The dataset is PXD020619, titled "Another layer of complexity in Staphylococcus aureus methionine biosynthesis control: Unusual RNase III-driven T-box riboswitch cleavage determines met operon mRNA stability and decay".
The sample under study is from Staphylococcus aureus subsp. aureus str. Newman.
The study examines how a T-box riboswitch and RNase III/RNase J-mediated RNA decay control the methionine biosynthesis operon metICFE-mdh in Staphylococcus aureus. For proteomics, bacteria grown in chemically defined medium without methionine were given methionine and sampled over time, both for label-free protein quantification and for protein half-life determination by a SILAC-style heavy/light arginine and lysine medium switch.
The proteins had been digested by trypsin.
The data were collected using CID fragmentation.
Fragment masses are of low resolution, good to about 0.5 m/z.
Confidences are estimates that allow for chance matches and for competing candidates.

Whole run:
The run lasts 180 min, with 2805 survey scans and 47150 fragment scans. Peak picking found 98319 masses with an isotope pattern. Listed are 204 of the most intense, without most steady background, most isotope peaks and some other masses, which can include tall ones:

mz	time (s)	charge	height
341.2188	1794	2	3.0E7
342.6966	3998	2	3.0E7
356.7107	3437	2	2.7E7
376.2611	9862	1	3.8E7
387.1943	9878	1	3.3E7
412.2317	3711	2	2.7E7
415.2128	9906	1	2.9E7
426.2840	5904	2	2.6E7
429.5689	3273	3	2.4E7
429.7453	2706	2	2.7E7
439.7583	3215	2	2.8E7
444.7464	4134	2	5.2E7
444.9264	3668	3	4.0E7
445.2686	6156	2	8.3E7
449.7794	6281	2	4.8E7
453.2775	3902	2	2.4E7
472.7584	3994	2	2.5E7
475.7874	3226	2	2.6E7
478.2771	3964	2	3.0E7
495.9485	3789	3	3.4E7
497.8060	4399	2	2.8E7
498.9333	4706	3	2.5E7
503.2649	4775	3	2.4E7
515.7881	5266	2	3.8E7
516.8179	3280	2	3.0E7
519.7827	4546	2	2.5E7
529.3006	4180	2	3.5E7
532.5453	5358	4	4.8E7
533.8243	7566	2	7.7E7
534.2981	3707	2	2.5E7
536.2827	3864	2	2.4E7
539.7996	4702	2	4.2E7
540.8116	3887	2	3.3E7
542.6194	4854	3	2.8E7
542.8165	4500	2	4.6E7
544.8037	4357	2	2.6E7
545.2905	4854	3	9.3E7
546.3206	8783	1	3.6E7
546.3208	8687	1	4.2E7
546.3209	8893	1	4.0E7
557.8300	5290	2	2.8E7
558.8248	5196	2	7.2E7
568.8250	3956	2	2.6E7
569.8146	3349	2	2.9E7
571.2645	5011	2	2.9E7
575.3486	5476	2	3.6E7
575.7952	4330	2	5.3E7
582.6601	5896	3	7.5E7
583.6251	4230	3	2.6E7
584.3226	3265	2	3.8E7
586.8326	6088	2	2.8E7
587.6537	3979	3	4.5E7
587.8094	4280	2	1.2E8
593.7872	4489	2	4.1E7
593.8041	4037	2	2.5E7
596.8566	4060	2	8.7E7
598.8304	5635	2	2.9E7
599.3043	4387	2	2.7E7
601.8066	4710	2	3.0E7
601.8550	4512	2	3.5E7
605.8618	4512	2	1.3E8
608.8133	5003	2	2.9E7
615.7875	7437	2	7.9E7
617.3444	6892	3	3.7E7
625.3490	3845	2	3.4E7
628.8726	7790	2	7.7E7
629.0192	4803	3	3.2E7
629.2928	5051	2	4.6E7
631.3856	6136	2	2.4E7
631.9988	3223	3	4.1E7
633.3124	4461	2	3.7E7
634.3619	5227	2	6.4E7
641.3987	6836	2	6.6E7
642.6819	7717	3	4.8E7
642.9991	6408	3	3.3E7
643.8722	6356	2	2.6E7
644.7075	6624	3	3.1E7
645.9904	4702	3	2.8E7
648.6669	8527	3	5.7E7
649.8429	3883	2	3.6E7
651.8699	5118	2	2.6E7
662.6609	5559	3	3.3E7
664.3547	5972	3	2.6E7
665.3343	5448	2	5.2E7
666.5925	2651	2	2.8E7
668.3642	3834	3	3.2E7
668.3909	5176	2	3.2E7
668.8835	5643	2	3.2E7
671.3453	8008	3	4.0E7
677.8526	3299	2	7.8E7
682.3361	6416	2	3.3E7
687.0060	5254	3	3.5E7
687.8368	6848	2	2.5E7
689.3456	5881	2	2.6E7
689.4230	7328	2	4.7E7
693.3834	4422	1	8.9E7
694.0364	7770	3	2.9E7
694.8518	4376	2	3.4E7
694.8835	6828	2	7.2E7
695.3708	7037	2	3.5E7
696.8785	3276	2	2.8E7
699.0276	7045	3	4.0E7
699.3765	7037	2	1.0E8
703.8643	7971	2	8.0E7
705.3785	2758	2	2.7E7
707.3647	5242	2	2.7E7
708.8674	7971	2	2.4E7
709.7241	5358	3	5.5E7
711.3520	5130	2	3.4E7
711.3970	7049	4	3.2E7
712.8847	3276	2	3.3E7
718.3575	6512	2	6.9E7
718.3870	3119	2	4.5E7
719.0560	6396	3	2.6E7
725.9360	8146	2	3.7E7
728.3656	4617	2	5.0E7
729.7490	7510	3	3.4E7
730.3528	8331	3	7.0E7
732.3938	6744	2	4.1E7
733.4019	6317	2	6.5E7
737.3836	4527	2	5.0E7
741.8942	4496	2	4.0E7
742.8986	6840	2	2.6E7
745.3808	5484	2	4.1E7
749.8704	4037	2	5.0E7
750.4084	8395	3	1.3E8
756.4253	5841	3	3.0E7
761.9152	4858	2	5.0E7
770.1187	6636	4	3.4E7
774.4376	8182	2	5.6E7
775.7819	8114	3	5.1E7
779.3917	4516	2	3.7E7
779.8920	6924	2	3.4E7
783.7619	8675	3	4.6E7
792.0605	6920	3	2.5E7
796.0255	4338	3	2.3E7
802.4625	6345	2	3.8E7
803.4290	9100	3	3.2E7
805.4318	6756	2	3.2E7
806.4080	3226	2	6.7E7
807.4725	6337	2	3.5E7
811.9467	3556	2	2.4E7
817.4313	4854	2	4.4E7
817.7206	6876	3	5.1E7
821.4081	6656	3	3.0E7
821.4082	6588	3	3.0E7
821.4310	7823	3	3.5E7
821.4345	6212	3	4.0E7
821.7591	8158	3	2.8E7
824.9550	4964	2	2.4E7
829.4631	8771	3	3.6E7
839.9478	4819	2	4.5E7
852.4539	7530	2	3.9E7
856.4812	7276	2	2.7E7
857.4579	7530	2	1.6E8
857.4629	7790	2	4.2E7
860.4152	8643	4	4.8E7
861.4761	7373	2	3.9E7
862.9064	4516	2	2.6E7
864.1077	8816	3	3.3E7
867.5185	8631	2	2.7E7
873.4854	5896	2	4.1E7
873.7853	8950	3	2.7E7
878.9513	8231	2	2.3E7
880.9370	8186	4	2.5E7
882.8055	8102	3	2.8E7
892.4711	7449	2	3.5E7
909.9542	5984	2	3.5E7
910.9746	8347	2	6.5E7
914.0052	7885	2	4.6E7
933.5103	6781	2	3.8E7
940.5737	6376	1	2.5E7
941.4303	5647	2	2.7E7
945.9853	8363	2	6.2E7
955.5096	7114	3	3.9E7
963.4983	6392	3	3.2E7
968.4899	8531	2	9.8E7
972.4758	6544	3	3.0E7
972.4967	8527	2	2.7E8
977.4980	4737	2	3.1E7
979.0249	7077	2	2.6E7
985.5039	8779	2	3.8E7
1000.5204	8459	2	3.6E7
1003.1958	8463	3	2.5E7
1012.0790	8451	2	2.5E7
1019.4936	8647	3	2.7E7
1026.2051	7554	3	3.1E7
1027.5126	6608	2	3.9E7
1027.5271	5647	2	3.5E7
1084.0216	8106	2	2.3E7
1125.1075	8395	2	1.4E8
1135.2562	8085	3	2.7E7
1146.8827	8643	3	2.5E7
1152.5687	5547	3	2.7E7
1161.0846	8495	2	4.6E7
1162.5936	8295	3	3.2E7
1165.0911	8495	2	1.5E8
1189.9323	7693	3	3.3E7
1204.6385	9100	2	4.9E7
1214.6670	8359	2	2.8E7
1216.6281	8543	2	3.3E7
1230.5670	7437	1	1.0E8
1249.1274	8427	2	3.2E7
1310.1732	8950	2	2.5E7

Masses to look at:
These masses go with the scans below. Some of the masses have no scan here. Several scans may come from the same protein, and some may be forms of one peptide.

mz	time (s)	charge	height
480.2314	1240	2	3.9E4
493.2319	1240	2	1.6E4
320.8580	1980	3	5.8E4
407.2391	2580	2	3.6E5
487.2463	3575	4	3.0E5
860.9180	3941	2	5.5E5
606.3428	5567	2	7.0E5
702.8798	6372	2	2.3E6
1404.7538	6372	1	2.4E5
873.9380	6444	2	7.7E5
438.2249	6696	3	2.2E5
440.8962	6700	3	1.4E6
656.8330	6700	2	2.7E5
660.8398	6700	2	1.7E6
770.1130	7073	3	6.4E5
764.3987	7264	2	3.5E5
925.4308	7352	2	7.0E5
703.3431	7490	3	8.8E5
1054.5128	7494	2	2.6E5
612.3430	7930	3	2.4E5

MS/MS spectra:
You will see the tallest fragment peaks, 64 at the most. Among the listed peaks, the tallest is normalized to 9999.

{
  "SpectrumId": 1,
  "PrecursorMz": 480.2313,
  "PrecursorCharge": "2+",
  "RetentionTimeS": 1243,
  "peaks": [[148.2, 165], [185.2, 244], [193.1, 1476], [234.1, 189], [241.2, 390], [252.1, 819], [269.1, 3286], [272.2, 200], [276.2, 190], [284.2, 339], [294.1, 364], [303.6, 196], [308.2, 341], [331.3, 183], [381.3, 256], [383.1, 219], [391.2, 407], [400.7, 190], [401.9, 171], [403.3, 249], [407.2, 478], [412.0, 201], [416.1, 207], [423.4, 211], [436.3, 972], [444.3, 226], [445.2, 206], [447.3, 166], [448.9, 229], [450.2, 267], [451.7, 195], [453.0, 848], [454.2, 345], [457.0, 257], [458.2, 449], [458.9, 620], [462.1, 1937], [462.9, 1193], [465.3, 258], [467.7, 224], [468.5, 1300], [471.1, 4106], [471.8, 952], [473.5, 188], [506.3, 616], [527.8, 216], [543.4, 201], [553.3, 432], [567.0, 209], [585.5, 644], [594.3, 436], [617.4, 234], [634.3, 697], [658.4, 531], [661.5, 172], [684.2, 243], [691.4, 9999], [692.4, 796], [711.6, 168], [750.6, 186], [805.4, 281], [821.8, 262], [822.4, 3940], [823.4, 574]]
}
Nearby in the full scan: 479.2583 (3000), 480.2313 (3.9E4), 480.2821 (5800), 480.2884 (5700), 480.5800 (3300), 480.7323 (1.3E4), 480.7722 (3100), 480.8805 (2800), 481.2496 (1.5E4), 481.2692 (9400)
Matches:
#1 HMGQVMTR | 0.99
Peak labels: a_2+ = 241.2 | b_2-NH3+ = 252.1 | b_2+ = 269.1 | y_2+ = 276.2 | b_3-H2O+ = 308.2 | y_3+ = 407.2 | b_4-H2O+ = 436.3 | precursor-H2O++ = 471.1 | y_4+ = 506.3 | b_5+ = 553.3 | y_5+ = 634.3 | b_6+ = 684.2 | y_6+ = 691.4 | y_6+ 13C = 692.4 | y_7-NH3+ = 805.4 | y_7+ = 822.4 | y_7+ 13C = 823.4

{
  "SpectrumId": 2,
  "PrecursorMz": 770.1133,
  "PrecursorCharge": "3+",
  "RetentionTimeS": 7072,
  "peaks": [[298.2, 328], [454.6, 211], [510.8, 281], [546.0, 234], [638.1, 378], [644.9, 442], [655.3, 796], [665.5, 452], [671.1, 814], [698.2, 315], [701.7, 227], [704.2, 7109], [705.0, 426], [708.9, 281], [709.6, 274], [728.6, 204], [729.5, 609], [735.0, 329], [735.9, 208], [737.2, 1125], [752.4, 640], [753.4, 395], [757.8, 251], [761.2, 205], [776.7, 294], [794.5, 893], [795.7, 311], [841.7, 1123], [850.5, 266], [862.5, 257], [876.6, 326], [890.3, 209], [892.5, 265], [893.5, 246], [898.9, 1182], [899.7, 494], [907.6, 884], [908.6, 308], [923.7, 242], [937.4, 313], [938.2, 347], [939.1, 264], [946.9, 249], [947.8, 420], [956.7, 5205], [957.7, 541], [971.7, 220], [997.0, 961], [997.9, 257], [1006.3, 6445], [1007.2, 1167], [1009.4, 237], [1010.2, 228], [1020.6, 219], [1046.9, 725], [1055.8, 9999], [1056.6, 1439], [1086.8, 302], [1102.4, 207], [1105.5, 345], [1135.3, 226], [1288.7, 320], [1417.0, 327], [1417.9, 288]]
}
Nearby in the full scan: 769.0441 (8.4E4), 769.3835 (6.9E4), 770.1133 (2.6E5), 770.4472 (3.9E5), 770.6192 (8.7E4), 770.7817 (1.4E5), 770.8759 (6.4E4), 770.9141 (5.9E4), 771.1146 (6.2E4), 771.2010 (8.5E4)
Matches:
#1 VVVVDDEK[+8.0142]PIADILEFNLK[+8.0142]K[+8.0142] | 0.99
Peak labels: b_3+ = 298.2 | b_12++ = 644.9 | y_5+ = 665.5 | y_17+++ = 671.1 | y_18+++ = 704.2 | y_12++ = 708.9 | y_19+++ = 737.2 | y_6+ = 794.5 | y_6+ 13C = 795.7 | y_14++ = 841.7 | b_8+ = 892.5 | y_15++ = 898.9 | y_7+ = 907.6 | y_7+ 13C = 908.6 | y_16++ = 956.7 | y_17-H2O++ = 997.0 | y_17++ = 1006.3 | y_8+ = 1020.6 | y_18++ = 1055.8 | b_12+ = 1288.7 | y_12+ = 1417.0 | y_12+ 13C = 1417.9

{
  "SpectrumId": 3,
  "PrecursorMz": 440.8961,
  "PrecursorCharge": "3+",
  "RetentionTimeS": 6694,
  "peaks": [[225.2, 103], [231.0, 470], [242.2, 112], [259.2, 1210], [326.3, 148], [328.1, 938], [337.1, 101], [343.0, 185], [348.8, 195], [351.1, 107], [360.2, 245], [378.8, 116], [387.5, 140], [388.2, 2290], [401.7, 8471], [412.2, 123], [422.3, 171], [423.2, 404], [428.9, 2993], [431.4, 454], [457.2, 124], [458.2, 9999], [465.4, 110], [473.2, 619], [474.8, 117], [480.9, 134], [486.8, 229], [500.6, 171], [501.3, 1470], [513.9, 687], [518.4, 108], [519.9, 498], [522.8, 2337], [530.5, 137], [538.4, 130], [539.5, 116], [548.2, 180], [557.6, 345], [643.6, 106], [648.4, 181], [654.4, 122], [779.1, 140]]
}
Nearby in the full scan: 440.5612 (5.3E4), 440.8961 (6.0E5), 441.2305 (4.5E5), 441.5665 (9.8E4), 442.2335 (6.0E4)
Matches:
#1 EFELFHYLSK[+8.0142] | 0.99
Peak labels: b_2-H2O+ = 259.2 | y_5++ = 328.1 | b_3-H2O+ = 388.2 | y_6++ = 401.7 | y_7++ = 458.2 | y_4-NH3+ or b_4-H2O+ = 501.3 | y_8-H2O++ = 513.9 | y_8++ = 522.8

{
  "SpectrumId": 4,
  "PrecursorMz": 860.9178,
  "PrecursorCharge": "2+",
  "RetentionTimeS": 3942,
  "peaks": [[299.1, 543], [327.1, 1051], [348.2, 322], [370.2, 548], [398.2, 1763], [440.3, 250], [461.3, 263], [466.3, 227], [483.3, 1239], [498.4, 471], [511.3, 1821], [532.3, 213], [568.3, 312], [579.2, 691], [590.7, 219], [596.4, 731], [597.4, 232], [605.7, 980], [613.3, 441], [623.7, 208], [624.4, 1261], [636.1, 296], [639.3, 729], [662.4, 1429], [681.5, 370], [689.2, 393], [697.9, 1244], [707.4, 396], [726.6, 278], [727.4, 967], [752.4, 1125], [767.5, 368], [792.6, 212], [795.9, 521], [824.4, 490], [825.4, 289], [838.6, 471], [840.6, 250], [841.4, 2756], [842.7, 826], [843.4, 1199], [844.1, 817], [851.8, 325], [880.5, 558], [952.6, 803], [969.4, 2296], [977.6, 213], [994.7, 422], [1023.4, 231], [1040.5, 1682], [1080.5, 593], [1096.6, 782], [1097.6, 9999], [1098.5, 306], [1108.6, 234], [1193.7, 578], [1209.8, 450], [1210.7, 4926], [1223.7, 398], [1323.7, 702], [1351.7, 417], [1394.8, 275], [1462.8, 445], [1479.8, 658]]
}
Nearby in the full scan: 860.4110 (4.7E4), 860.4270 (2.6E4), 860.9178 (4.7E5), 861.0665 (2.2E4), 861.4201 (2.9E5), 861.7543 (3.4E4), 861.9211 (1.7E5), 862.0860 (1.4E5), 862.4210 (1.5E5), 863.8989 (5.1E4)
Matches:
#1 YYAIIGAQNNDQQGR[+10.0083] | 0.99
Peak labels: a_2+ = 299.1 | b_2+ = 327.1 | b_3+ = 398.2 | a_4+ = 483.3 | y_4+ = 498.4 | b_4+ = 511.3 | y_11++ = 605.7 | y_5+ = 613.3 | b_5+ = 624.4 | y_12++ = 662.4 | b_6+ = 681.5 | y_13++ = 697.9 | y_6+ = 727.4 | b_7+ = 752.4 | y_7-NH3+ = 824.4 | y_7-NH3+ 13C = 825.4 | y_7+ = 841.4 | b_8+ = 880.5 | y_8+ = 969.4 | b_9-NH3+ = 977.6 | b_9+ = 994.7 | y_9-NH3+ = 1023.4 | y_9+ = 1040.5 | y_10+ = 1097.6 | y_10+ 13C = 1098.5 | b_10+ = 1108.6 | y_11+ = 1210.7 | b_11+ = 1223.7 | b_12+ = 1351.7 | y_13+ = 1394.8 | b_13-NH3+ = 1462.8 | b_13+ = 1479.8

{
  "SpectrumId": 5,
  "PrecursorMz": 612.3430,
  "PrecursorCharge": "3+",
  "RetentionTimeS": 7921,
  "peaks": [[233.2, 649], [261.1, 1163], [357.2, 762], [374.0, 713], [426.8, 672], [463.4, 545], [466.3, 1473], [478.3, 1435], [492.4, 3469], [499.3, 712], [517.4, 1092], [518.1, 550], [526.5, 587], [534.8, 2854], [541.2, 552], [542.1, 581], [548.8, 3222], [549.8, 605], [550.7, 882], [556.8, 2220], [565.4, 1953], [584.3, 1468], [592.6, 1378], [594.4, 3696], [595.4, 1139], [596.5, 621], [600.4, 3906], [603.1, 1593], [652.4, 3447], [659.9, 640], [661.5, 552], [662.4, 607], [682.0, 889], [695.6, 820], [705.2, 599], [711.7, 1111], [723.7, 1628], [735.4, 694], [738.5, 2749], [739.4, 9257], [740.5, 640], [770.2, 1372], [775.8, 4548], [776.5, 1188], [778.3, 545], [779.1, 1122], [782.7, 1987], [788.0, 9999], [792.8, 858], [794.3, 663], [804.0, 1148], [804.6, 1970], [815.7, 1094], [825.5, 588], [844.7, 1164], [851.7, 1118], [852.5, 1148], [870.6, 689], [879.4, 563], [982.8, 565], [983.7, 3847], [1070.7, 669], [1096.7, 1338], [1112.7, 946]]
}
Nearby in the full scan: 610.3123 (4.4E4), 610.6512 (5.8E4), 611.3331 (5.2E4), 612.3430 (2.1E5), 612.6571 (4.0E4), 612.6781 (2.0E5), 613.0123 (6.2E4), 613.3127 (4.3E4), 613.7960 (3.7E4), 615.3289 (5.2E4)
Matches:
#1 FLVLHIPYISSVDFGK | 0.99
Peak labels: a_2+ = 233.2 | b_2+ = 261.1 | y_8++ = 426.8 | y_4+ = 466.3 | b_8++ = 492.4 | y_9-H2O++ = 499.3 | b_9++ = 548.8 | y_10++ = 556.8 | y_5+ = 565.4 | b_10++ = 592.6 | y_6+ = 652.4 | y_12++ = 682.0 | a_6+ = 695.6 | b_6+ = 723.7 | y_13++ = 738.5 | y_7+ = 739.4 | y_7+ 13C = 740.5 | y_14-H2O++ = 779.1 | y_14++ = 788.0 | y_15++ = 844.7 | y_8+ = 852.5 | b_8+ = 983.7 | b_9+ = 1096.7 | y_10+ = 1112.7

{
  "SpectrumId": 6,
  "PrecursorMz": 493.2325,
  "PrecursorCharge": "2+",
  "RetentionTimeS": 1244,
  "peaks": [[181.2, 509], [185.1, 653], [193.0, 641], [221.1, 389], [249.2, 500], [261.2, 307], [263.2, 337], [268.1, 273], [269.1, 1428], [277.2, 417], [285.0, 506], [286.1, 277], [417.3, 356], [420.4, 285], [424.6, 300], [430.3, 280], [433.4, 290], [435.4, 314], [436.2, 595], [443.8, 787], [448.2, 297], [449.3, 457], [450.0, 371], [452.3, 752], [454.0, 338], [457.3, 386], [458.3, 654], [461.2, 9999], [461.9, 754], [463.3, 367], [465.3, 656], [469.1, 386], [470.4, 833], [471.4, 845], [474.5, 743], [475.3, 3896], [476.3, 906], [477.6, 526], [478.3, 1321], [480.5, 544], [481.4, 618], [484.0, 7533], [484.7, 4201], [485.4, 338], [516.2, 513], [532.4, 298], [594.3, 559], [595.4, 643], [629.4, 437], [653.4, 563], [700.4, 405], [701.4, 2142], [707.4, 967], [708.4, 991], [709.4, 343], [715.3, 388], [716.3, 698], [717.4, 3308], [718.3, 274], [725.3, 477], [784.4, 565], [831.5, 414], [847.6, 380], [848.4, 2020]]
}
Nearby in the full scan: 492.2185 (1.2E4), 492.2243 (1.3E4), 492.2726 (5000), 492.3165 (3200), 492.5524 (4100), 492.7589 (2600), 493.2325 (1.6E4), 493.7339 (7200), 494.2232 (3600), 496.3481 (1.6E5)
Matches:
#1 HM[+15.9949]GQVMTR[+10.0083] | 0.55
#2 HMGQVM[+15.9949]TR[+10.0083] | 0.45
These differ only in where the modification sits.
Peak labels for the leading candidate: y_1+ = 185.1 | y_2-NH3+ = 269.1 | b_2+ = 285.0 | y_3+ = 417.3 | b_4-H2O+ = 452.3 | b_4+ = 470.4 | precursor-H2O++ = 484.0 | y_4+ = 516.2 | b_6+ = 700.4 | y_6+ = 701.4 | y_7+ = 848.4

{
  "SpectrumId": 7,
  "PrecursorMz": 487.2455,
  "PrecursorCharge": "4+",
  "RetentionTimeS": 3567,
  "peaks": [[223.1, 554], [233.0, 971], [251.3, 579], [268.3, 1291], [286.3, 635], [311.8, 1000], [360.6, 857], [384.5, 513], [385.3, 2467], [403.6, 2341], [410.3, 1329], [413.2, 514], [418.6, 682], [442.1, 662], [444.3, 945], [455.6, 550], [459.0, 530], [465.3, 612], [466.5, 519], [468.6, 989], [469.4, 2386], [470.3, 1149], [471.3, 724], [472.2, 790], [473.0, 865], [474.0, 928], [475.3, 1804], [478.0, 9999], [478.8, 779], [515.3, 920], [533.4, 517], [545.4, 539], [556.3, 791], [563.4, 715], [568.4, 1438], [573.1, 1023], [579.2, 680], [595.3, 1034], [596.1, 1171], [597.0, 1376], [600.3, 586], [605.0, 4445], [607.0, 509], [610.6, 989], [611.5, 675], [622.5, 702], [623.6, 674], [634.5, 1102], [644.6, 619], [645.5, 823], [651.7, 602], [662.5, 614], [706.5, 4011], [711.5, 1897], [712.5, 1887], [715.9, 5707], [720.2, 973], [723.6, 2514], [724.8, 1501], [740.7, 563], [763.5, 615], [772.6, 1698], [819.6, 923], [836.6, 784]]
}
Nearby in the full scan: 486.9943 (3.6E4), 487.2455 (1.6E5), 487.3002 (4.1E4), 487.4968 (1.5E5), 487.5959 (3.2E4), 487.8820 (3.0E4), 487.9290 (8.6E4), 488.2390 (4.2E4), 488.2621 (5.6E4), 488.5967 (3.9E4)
Matches:
#1 EK[+8.0142]IEDDPSHPEYIVTR[+10.0083] | 0.98
Peak labels: y_2+ = 286.3 | y_3+ = 385.3 | y_7++ = 444.3 | y_9++ = 556.3 | y_10++ = 605.0 | b_11-H2O++ = 634.5 | y_11++ = 662.5 | b_12-H2O++ = 715.9 | y_12++ or b_6-H2O+ = 720.2 | b_12++ = 724.8

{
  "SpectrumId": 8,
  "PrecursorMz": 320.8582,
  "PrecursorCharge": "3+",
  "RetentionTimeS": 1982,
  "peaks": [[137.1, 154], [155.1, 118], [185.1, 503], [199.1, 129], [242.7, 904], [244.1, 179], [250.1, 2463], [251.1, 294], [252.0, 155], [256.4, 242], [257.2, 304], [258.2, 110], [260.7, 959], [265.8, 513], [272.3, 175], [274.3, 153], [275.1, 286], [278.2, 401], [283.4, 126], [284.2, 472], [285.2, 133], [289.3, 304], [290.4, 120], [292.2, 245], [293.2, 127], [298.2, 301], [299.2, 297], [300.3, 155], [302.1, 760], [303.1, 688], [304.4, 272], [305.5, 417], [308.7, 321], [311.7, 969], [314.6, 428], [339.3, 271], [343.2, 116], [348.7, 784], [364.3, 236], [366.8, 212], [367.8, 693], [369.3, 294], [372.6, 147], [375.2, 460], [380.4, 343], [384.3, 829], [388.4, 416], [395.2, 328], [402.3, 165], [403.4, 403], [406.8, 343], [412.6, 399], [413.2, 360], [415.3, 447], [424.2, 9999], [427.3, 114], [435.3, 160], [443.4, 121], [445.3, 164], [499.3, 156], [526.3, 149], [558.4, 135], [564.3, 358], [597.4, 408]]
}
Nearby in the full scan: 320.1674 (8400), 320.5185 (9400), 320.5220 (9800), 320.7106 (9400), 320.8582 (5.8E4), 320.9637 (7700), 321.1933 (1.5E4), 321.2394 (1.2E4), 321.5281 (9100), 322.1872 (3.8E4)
Matches:
#1 ILHALEEK[+8.0142] | 0.99
Peak labels: y_2+ = 284.2 | b_3+ = 364.3 | y_3+ = 413.2 | y_7++ = 424.2 | y_5+ = 597.4

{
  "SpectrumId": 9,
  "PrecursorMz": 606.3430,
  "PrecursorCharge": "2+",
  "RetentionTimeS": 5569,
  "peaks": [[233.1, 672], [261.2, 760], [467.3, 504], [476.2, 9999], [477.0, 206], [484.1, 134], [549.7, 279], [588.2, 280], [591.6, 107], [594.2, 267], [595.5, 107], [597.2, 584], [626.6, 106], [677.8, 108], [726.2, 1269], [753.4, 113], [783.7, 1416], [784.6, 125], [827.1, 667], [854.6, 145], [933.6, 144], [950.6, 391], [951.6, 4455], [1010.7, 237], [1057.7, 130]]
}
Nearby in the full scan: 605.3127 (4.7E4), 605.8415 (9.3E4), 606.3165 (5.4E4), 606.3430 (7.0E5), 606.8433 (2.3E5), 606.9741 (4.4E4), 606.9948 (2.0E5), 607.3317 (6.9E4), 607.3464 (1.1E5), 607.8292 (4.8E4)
Matches:
#1 IFPTEDALGIK[+8.0142] | 0.99
Peak labels: a_2+ = 233.1 | b_2+ = 261.2 | y_9-H2O++ = 467.3 | y_9++ = 476.2 | y_10++ = 549.7 | b_5+ = 588.2 | y_9+ = 951.6

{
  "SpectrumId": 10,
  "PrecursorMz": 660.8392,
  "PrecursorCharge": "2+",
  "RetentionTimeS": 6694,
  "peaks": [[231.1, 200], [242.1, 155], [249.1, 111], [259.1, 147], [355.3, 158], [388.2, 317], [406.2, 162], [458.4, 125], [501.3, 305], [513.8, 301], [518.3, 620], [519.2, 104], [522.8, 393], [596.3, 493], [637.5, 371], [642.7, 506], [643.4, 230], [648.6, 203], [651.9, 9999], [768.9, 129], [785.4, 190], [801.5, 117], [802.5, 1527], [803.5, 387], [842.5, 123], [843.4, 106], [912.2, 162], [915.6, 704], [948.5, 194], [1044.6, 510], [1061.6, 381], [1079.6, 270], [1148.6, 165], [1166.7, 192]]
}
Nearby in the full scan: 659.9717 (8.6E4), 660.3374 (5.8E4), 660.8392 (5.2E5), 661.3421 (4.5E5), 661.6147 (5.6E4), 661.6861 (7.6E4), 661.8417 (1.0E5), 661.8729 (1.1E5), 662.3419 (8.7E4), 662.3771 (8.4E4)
Matches:
#1 EFELFHYLSK[+8.0142] | 0.99
Peak labels: a_2+ = 249.1 | y_3+ = 355.3 | b_3-H2O+ = 388.2 | b_3+ = 406.2 | b_4-H2O+ = 501.3 | y_8-H2O++ = 513.8 | y_4+ = 518.3 | y_8++ = 522.8 | y_9++ = 596.3 | y_5-H2O+ = 637.5 | precursor-H2O++ = 651.9 | y_6+ = 802.5 | y_7+ = 915.6 | b_7-H2O+ = 948.5 | y_8+ = 1044.6 | b_8-H2O+ = 1061.6 | b_8+ = 1079.6 | b_9-H2O+ = 1148.6

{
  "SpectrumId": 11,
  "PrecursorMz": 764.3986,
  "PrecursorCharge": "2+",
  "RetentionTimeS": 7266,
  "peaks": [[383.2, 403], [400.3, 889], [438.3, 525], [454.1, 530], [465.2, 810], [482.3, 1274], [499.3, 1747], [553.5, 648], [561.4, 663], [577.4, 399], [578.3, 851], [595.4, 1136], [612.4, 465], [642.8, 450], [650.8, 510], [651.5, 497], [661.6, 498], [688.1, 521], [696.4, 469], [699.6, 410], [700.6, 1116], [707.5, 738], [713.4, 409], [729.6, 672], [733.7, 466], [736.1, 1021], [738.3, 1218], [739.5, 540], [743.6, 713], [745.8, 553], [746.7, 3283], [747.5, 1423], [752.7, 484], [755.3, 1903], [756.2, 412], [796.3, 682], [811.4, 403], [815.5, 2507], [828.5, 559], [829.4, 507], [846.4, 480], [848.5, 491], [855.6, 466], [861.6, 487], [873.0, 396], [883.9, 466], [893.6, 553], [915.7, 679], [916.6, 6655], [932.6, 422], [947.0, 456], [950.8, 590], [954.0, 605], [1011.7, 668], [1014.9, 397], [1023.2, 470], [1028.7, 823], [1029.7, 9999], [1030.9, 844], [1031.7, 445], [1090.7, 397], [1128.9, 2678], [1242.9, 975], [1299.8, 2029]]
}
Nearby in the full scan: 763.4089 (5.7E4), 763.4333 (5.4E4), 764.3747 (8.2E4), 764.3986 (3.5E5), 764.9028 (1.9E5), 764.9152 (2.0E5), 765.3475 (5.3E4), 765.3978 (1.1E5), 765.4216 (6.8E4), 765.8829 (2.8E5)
Matches:
#1 NNGNVLTDFDGLLK[+8.0142] | 0.99
Peak labels: b_4-NH3+ = 383.2 | b_4+ = 400.3 | y_4+ = 438.3 | b_5-NH3+ = 482.3 | b_5+ = 499.3 | y_5+ = 553.5 | b_6-NH3+ = 595.4 | b_6+ = 612.4 | b_7-NH3+ = 696.4 | y_6+ = 700.6 | y_13++ = 707.5 | b_7+ = 713.4 | precursor-H2O++ = 755.3 | b_8-NH3+ = 811.4 | y_7+ = 815.5 | b_8+ = 828.5 | y_8+ = 916.6 | y_9-H2O+ = 1011.7 | y_9+ = 1029.7 | y_10+ = 1128.9 | y_11+ = 1242.9 | y_12+ = 1299.8

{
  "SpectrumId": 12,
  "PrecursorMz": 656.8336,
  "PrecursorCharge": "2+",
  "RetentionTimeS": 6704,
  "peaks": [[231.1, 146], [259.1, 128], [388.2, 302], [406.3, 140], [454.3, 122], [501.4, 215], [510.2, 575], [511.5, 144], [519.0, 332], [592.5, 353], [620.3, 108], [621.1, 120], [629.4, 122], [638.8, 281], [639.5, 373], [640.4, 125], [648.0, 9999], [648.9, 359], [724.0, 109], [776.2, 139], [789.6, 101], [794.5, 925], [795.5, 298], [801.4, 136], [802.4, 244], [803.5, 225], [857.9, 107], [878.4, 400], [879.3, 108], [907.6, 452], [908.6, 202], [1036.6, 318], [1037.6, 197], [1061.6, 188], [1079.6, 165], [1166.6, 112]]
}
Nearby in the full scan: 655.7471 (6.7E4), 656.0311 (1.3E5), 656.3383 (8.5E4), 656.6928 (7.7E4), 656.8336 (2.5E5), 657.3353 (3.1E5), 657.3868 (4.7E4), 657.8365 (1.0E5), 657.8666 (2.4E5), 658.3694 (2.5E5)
Against scan 10, this peptide measures about 8.01 Da lighter. Shared peaks include that scan's b_3+ and b_8+. Shifted by that mass, divided by the ion's charge: that scan's y_4+ to 510.2, y_6+ to 794.5, y_7+ to 907.6, y_8+ to 1036.6, y_8++ to 519.0.
Matches:
#1 EFELFHYLSK | 0.99
Peak labels: b_3-H2O+ = 388.2 | b_3+ = 406.3 | b_4-H2O+ = 501.4 | y_4+ = 510.2 | y_8++ = 519.0 | y_9++ = 592.5 | y_5-H2O+ = 629.4 | precursor-H2O++ = 648.0 | y_6+ = 794.5 | y_6+ 13C = 795.5 | b_6+ = 803.5 | y_7+ = 907.6 | y_7+ 13C = 908.6 | y_8+ = 1036.6 | y_8+ 13C = 1037.6 | b_8-H2O+ = 1061.6 | b_8+ = 1079.6

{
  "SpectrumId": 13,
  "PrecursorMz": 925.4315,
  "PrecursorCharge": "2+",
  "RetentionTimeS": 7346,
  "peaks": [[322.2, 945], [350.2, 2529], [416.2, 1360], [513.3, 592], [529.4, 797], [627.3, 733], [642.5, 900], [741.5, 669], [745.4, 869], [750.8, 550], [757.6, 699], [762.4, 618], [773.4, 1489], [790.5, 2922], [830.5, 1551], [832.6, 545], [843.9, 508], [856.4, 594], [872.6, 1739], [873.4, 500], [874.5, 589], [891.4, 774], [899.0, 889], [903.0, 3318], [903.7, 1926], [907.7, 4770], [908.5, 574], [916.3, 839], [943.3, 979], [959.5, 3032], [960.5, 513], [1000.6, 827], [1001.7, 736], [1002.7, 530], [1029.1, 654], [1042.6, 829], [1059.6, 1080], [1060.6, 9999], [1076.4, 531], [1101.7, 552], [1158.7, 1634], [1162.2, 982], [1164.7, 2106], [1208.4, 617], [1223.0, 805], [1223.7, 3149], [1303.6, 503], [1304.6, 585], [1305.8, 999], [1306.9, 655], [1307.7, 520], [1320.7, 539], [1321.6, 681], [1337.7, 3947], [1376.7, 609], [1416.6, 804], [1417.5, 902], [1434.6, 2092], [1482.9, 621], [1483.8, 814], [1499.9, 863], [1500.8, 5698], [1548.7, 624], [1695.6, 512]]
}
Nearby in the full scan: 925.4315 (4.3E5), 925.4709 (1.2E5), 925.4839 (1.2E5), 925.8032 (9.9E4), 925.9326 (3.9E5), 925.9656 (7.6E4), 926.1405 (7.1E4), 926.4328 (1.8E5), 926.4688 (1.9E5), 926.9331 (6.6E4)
Matches:
#1 YWYNYTSDDLINFK[+8.0142] | 0.99
Peak labels: a_2+ = 322.2 | b_2+ = 350.2 | y_3+ = 416.2 | b_3+ = 513.3 | y_4+ = 529.4 | b_4+ = 627.3 | y_5+ = 642.5 | y_6+ = 757.6 | a_5+ = 762.4 | b_5-NH3+ = 773.4 | b_5+ = 790.5 | y_13++ = 843.9 | y_7+ = 872.6 | b_6-NH3+ = 874.5 | b_6+ = 891.4 | precursor-H2O++ = 916.3 | y_8+ = 959.5 | y_9-H2O+ = 1042.6 | y_9+ = 1060.6 | b_8-NH3+ = 1076.4 | b_9+ = 1208.4 | y_10+ = 1223.7 | b_10-H2O+ = 1303.6 | b_10-NH3+ = 1304.6 | y_11-NH3+ = 1320.7 | b_10+ = 1321.6 | y_11+ = 1337.7 | b_11-H2O+ = 1416.6 | b_11+ = 1434.6 | y_12-NH3+ = 1483.8 | y_12+ = 1500.8 | b_12+ = 1548.7

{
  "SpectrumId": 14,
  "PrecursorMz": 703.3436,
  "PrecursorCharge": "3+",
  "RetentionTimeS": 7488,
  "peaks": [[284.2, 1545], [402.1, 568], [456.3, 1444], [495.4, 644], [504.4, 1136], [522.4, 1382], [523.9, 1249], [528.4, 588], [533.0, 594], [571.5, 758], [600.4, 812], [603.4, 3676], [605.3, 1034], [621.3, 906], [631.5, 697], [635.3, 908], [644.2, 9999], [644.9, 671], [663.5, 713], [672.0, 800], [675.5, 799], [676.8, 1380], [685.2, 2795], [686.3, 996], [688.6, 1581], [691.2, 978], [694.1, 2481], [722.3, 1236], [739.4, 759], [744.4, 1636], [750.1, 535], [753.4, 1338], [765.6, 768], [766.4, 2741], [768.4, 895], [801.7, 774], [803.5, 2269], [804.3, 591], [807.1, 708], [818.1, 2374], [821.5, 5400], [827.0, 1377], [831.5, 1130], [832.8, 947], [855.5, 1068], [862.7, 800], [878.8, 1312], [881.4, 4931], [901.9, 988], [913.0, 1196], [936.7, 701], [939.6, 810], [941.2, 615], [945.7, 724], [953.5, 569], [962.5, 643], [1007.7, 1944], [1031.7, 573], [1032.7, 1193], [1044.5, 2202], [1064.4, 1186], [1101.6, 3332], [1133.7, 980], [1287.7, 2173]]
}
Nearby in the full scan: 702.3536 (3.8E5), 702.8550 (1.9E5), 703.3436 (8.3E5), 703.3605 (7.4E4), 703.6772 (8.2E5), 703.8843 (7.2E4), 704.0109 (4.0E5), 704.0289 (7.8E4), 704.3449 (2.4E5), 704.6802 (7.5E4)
Matches:
#1 EHLLQTVWGYDYFGDVR[+10.0083] | 0.99
Peak labels: y_2+ = 284.2 | y_4+ = 456.3 | b_8-H2O++ = 495.4 | b_8++ = 504.4 | b_9-H2O++ = 523.9 | b_9++ = 533.0 | y_5+ = 603.4 | b_5+ = 621.3 | y_10-H2O++ = 635.3 | y_10++ = 644.2 | b_11++ = 672.0 | y_11++ = 694.1 | b_6+ = 722.3 | y_12++ or b_12-H2O++ = 744.4 | b_12++ = 753.4 | y_6+ = 766.4 | b_7-H2O+ = 803.5 | b_7-H2O+ 13C = 804.3 | b_13-H2O++ = 818.1 | b_7+ = 821.5 | b_13++ = 827.0 | b_14++ = 855.5 | y_7+ = 881.4 | b_16-H2O++ = 953.5 | b_16++ = 962.5 | b_8+ = 1007.7 | y_8+ = 1044.5 | y_9+ = 1101.6 | y_10+ = 1287.7

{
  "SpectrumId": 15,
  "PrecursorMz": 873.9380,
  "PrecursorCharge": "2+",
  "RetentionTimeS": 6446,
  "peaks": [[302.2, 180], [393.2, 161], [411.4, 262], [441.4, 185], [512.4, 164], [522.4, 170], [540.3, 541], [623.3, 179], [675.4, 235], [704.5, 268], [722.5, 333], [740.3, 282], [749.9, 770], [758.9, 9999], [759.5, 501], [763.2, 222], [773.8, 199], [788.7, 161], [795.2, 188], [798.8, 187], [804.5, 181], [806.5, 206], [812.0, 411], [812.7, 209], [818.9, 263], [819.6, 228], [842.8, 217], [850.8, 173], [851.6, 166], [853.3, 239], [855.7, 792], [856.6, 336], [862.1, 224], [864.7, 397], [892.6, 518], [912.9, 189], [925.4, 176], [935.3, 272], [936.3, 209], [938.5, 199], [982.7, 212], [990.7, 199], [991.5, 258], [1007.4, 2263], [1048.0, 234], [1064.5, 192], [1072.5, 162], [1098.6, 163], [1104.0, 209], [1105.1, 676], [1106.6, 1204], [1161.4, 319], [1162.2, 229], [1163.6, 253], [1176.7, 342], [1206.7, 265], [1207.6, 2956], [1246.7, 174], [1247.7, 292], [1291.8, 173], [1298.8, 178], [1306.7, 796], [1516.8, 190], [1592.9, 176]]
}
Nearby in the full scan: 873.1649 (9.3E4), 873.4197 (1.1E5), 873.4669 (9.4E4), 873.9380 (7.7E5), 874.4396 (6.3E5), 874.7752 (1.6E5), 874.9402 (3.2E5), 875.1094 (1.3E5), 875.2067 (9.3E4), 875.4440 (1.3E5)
Matches:
#1 TEPLVTVDNEEAFFK[+8.0142] | 0.99
Peak labels: y_2+ = 302.2 | b_5+ = 540.3 | b_7-H2O+ = 722.5 | b_7+ = 740.3 | y_13++ = 758.9 | b_8+ = 855.7 | b_8+ 13C = 856.6 | y_7+ = 892.6 | y_8+ = 1007.4 | b_10+ = 1098.6 | y_9+ = 1106.6 | y_10+ = 1207.6 | y_11+ = 1306.7

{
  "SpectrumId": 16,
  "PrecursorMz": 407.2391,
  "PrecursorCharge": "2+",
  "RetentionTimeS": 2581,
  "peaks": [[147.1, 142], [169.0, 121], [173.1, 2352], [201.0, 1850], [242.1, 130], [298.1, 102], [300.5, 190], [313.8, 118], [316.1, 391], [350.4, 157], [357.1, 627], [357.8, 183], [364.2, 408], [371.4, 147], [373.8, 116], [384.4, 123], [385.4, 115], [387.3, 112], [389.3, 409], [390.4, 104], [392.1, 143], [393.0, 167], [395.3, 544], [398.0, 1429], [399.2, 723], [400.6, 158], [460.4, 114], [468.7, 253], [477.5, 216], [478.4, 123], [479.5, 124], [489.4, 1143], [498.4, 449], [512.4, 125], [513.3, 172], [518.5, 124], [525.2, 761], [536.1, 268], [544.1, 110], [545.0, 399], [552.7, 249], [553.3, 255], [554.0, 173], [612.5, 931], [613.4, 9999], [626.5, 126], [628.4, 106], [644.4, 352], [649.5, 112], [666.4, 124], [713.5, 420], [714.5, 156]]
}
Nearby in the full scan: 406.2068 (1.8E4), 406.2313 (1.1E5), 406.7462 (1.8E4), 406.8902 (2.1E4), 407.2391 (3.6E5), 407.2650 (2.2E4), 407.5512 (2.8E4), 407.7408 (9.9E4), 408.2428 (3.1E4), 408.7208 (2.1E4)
Matches:
#1 TVDVTIR[+10.0083] | 0.98
Peak labels: a_2+ = 173.1 | b_2+ = 201.0 | b_3+ = 316.1 | precursor-H2O++ = 398.0 | y_5+ = 613.4

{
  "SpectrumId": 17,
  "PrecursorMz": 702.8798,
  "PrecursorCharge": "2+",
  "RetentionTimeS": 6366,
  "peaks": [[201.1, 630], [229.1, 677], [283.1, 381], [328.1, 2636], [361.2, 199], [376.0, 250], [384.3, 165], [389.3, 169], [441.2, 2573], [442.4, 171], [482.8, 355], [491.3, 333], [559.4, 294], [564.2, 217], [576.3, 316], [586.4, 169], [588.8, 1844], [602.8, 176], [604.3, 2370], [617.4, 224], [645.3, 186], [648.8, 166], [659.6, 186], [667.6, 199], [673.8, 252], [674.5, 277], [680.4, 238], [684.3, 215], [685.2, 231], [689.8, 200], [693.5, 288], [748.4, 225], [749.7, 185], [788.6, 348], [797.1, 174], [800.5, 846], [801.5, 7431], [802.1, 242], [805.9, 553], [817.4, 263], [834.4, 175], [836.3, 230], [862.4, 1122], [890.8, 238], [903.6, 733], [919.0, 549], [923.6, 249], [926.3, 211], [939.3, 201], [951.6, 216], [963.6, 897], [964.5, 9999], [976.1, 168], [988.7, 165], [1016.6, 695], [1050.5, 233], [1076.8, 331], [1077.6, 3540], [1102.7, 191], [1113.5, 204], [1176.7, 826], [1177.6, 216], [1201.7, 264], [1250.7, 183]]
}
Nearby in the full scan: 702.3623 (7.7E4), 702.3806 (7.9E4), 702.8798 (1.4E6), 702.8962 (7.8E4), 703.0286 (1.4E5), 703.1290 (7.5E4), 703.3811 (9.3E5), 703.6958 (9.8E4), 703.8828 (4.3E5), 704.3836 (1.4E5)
Matches:
#1 DIVIYPDAYSIK[+8.0142] | 0.99
Peak labels: a_2+ = 201.1 | b_2+ = 229.1 | b_3+ = 328.1 | b_4+ = 441.2 | b_4+ 13C = 442.4 | y_8++ = 482.8 | a_5+ = 576.3 | y_10++ = 588.8 | b_5+ = 604.3 | b_6-NH3+ = 684.3 | y_7+ = 801.5 | y_8+ = 964.5 | b_9+ = 1050.5 | y_9+ = 1077.6 | y_10+ = 1176.7 | y_10+ 13C = 1177.6

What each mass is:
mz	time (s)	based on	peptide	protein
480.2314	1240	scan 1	HMGQVMTR	walR
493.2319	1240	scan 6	HM[+15.9949]GQVMTR[+10.0083] (site uncertain)	walR
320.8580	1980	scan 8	ILHALEEK[+8.0142]	Cardiolipin synthase (A0A0H3K8D4)
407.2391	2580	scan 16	TVDVTIR[+10.0083]	walR
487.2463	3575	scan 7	EK[+8.0142]IEDDPSHPEYIVTR[+10.0083]	walR
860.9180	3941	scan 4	YYAIIGAQNNDQQGR[+10.0083]	scrB
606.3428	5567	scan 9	IFPTEDALGIK[+8.0142]	scrB
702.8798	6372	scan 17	DIVIYPDAYSIK[+8.0142]	walR
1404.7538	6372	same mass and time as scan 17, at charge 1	DIVIYPDAYSIK[+8.0142]	walR
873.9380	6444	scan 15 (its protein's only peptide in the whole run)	TEPLVTVDNEEAFFK[+8.0142]	rsmA (rests on one peptide)
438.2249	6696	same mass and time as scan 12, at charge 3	EFELFHYLSK	walR
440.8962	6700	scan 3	EFELFHYLSK[+8.0142]	walR
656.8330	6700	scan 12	EFELFHYLSK	walR
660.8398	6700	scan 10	EFELFHYLSK[+8.0142]	walR
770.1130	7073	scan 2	VVVVDDEK[+8.0142]PIADILEFNLK[+8.0142]K[+8.0142]	walR
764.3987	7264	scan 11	NNGNVLTDFDGLLK[+8.0142]	Cardiolipin synthase (A0A0H3K8D4)
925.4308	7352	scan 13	YWYNYTSDDLINFK[+8.0142]	scrB
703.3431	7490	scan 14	EHLLQTVWGYDYFGDVR[+10.0083]	walR
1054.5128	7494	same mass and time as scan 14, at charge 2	EHLLQTVWGYDYFGDVR[+10.0083]	walR
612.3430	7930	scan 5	FLVLHIPYISSVDFGK	ABC transporter ATP-binding protein (A0A0H3K7P8)

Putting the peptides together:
- Scans 1, 2, 3, 6, 7, 10, 12, 14, 16 and 17: 7 peptides of Transcriptional regulatory protein WalR (walR, A6QD57). These scans cover residues 5-24, 139-150, 162-203 and 207-222 of its 233 residues.
- Scans 4, 9 and 13: 3 peptides of Sucrose-6-phosphate hydrolase (scrB, A0A0H3K9M9). These scans cover residues 76-89, 179-193 and 462-472 of its 494 residues.
- Scans 8 and 11: 2 peptides of Cardiolipin synthase (NWMN_1230, A0A0H3K8D4). These scans cover residues 86-99 and 181-188 of its 502 residues.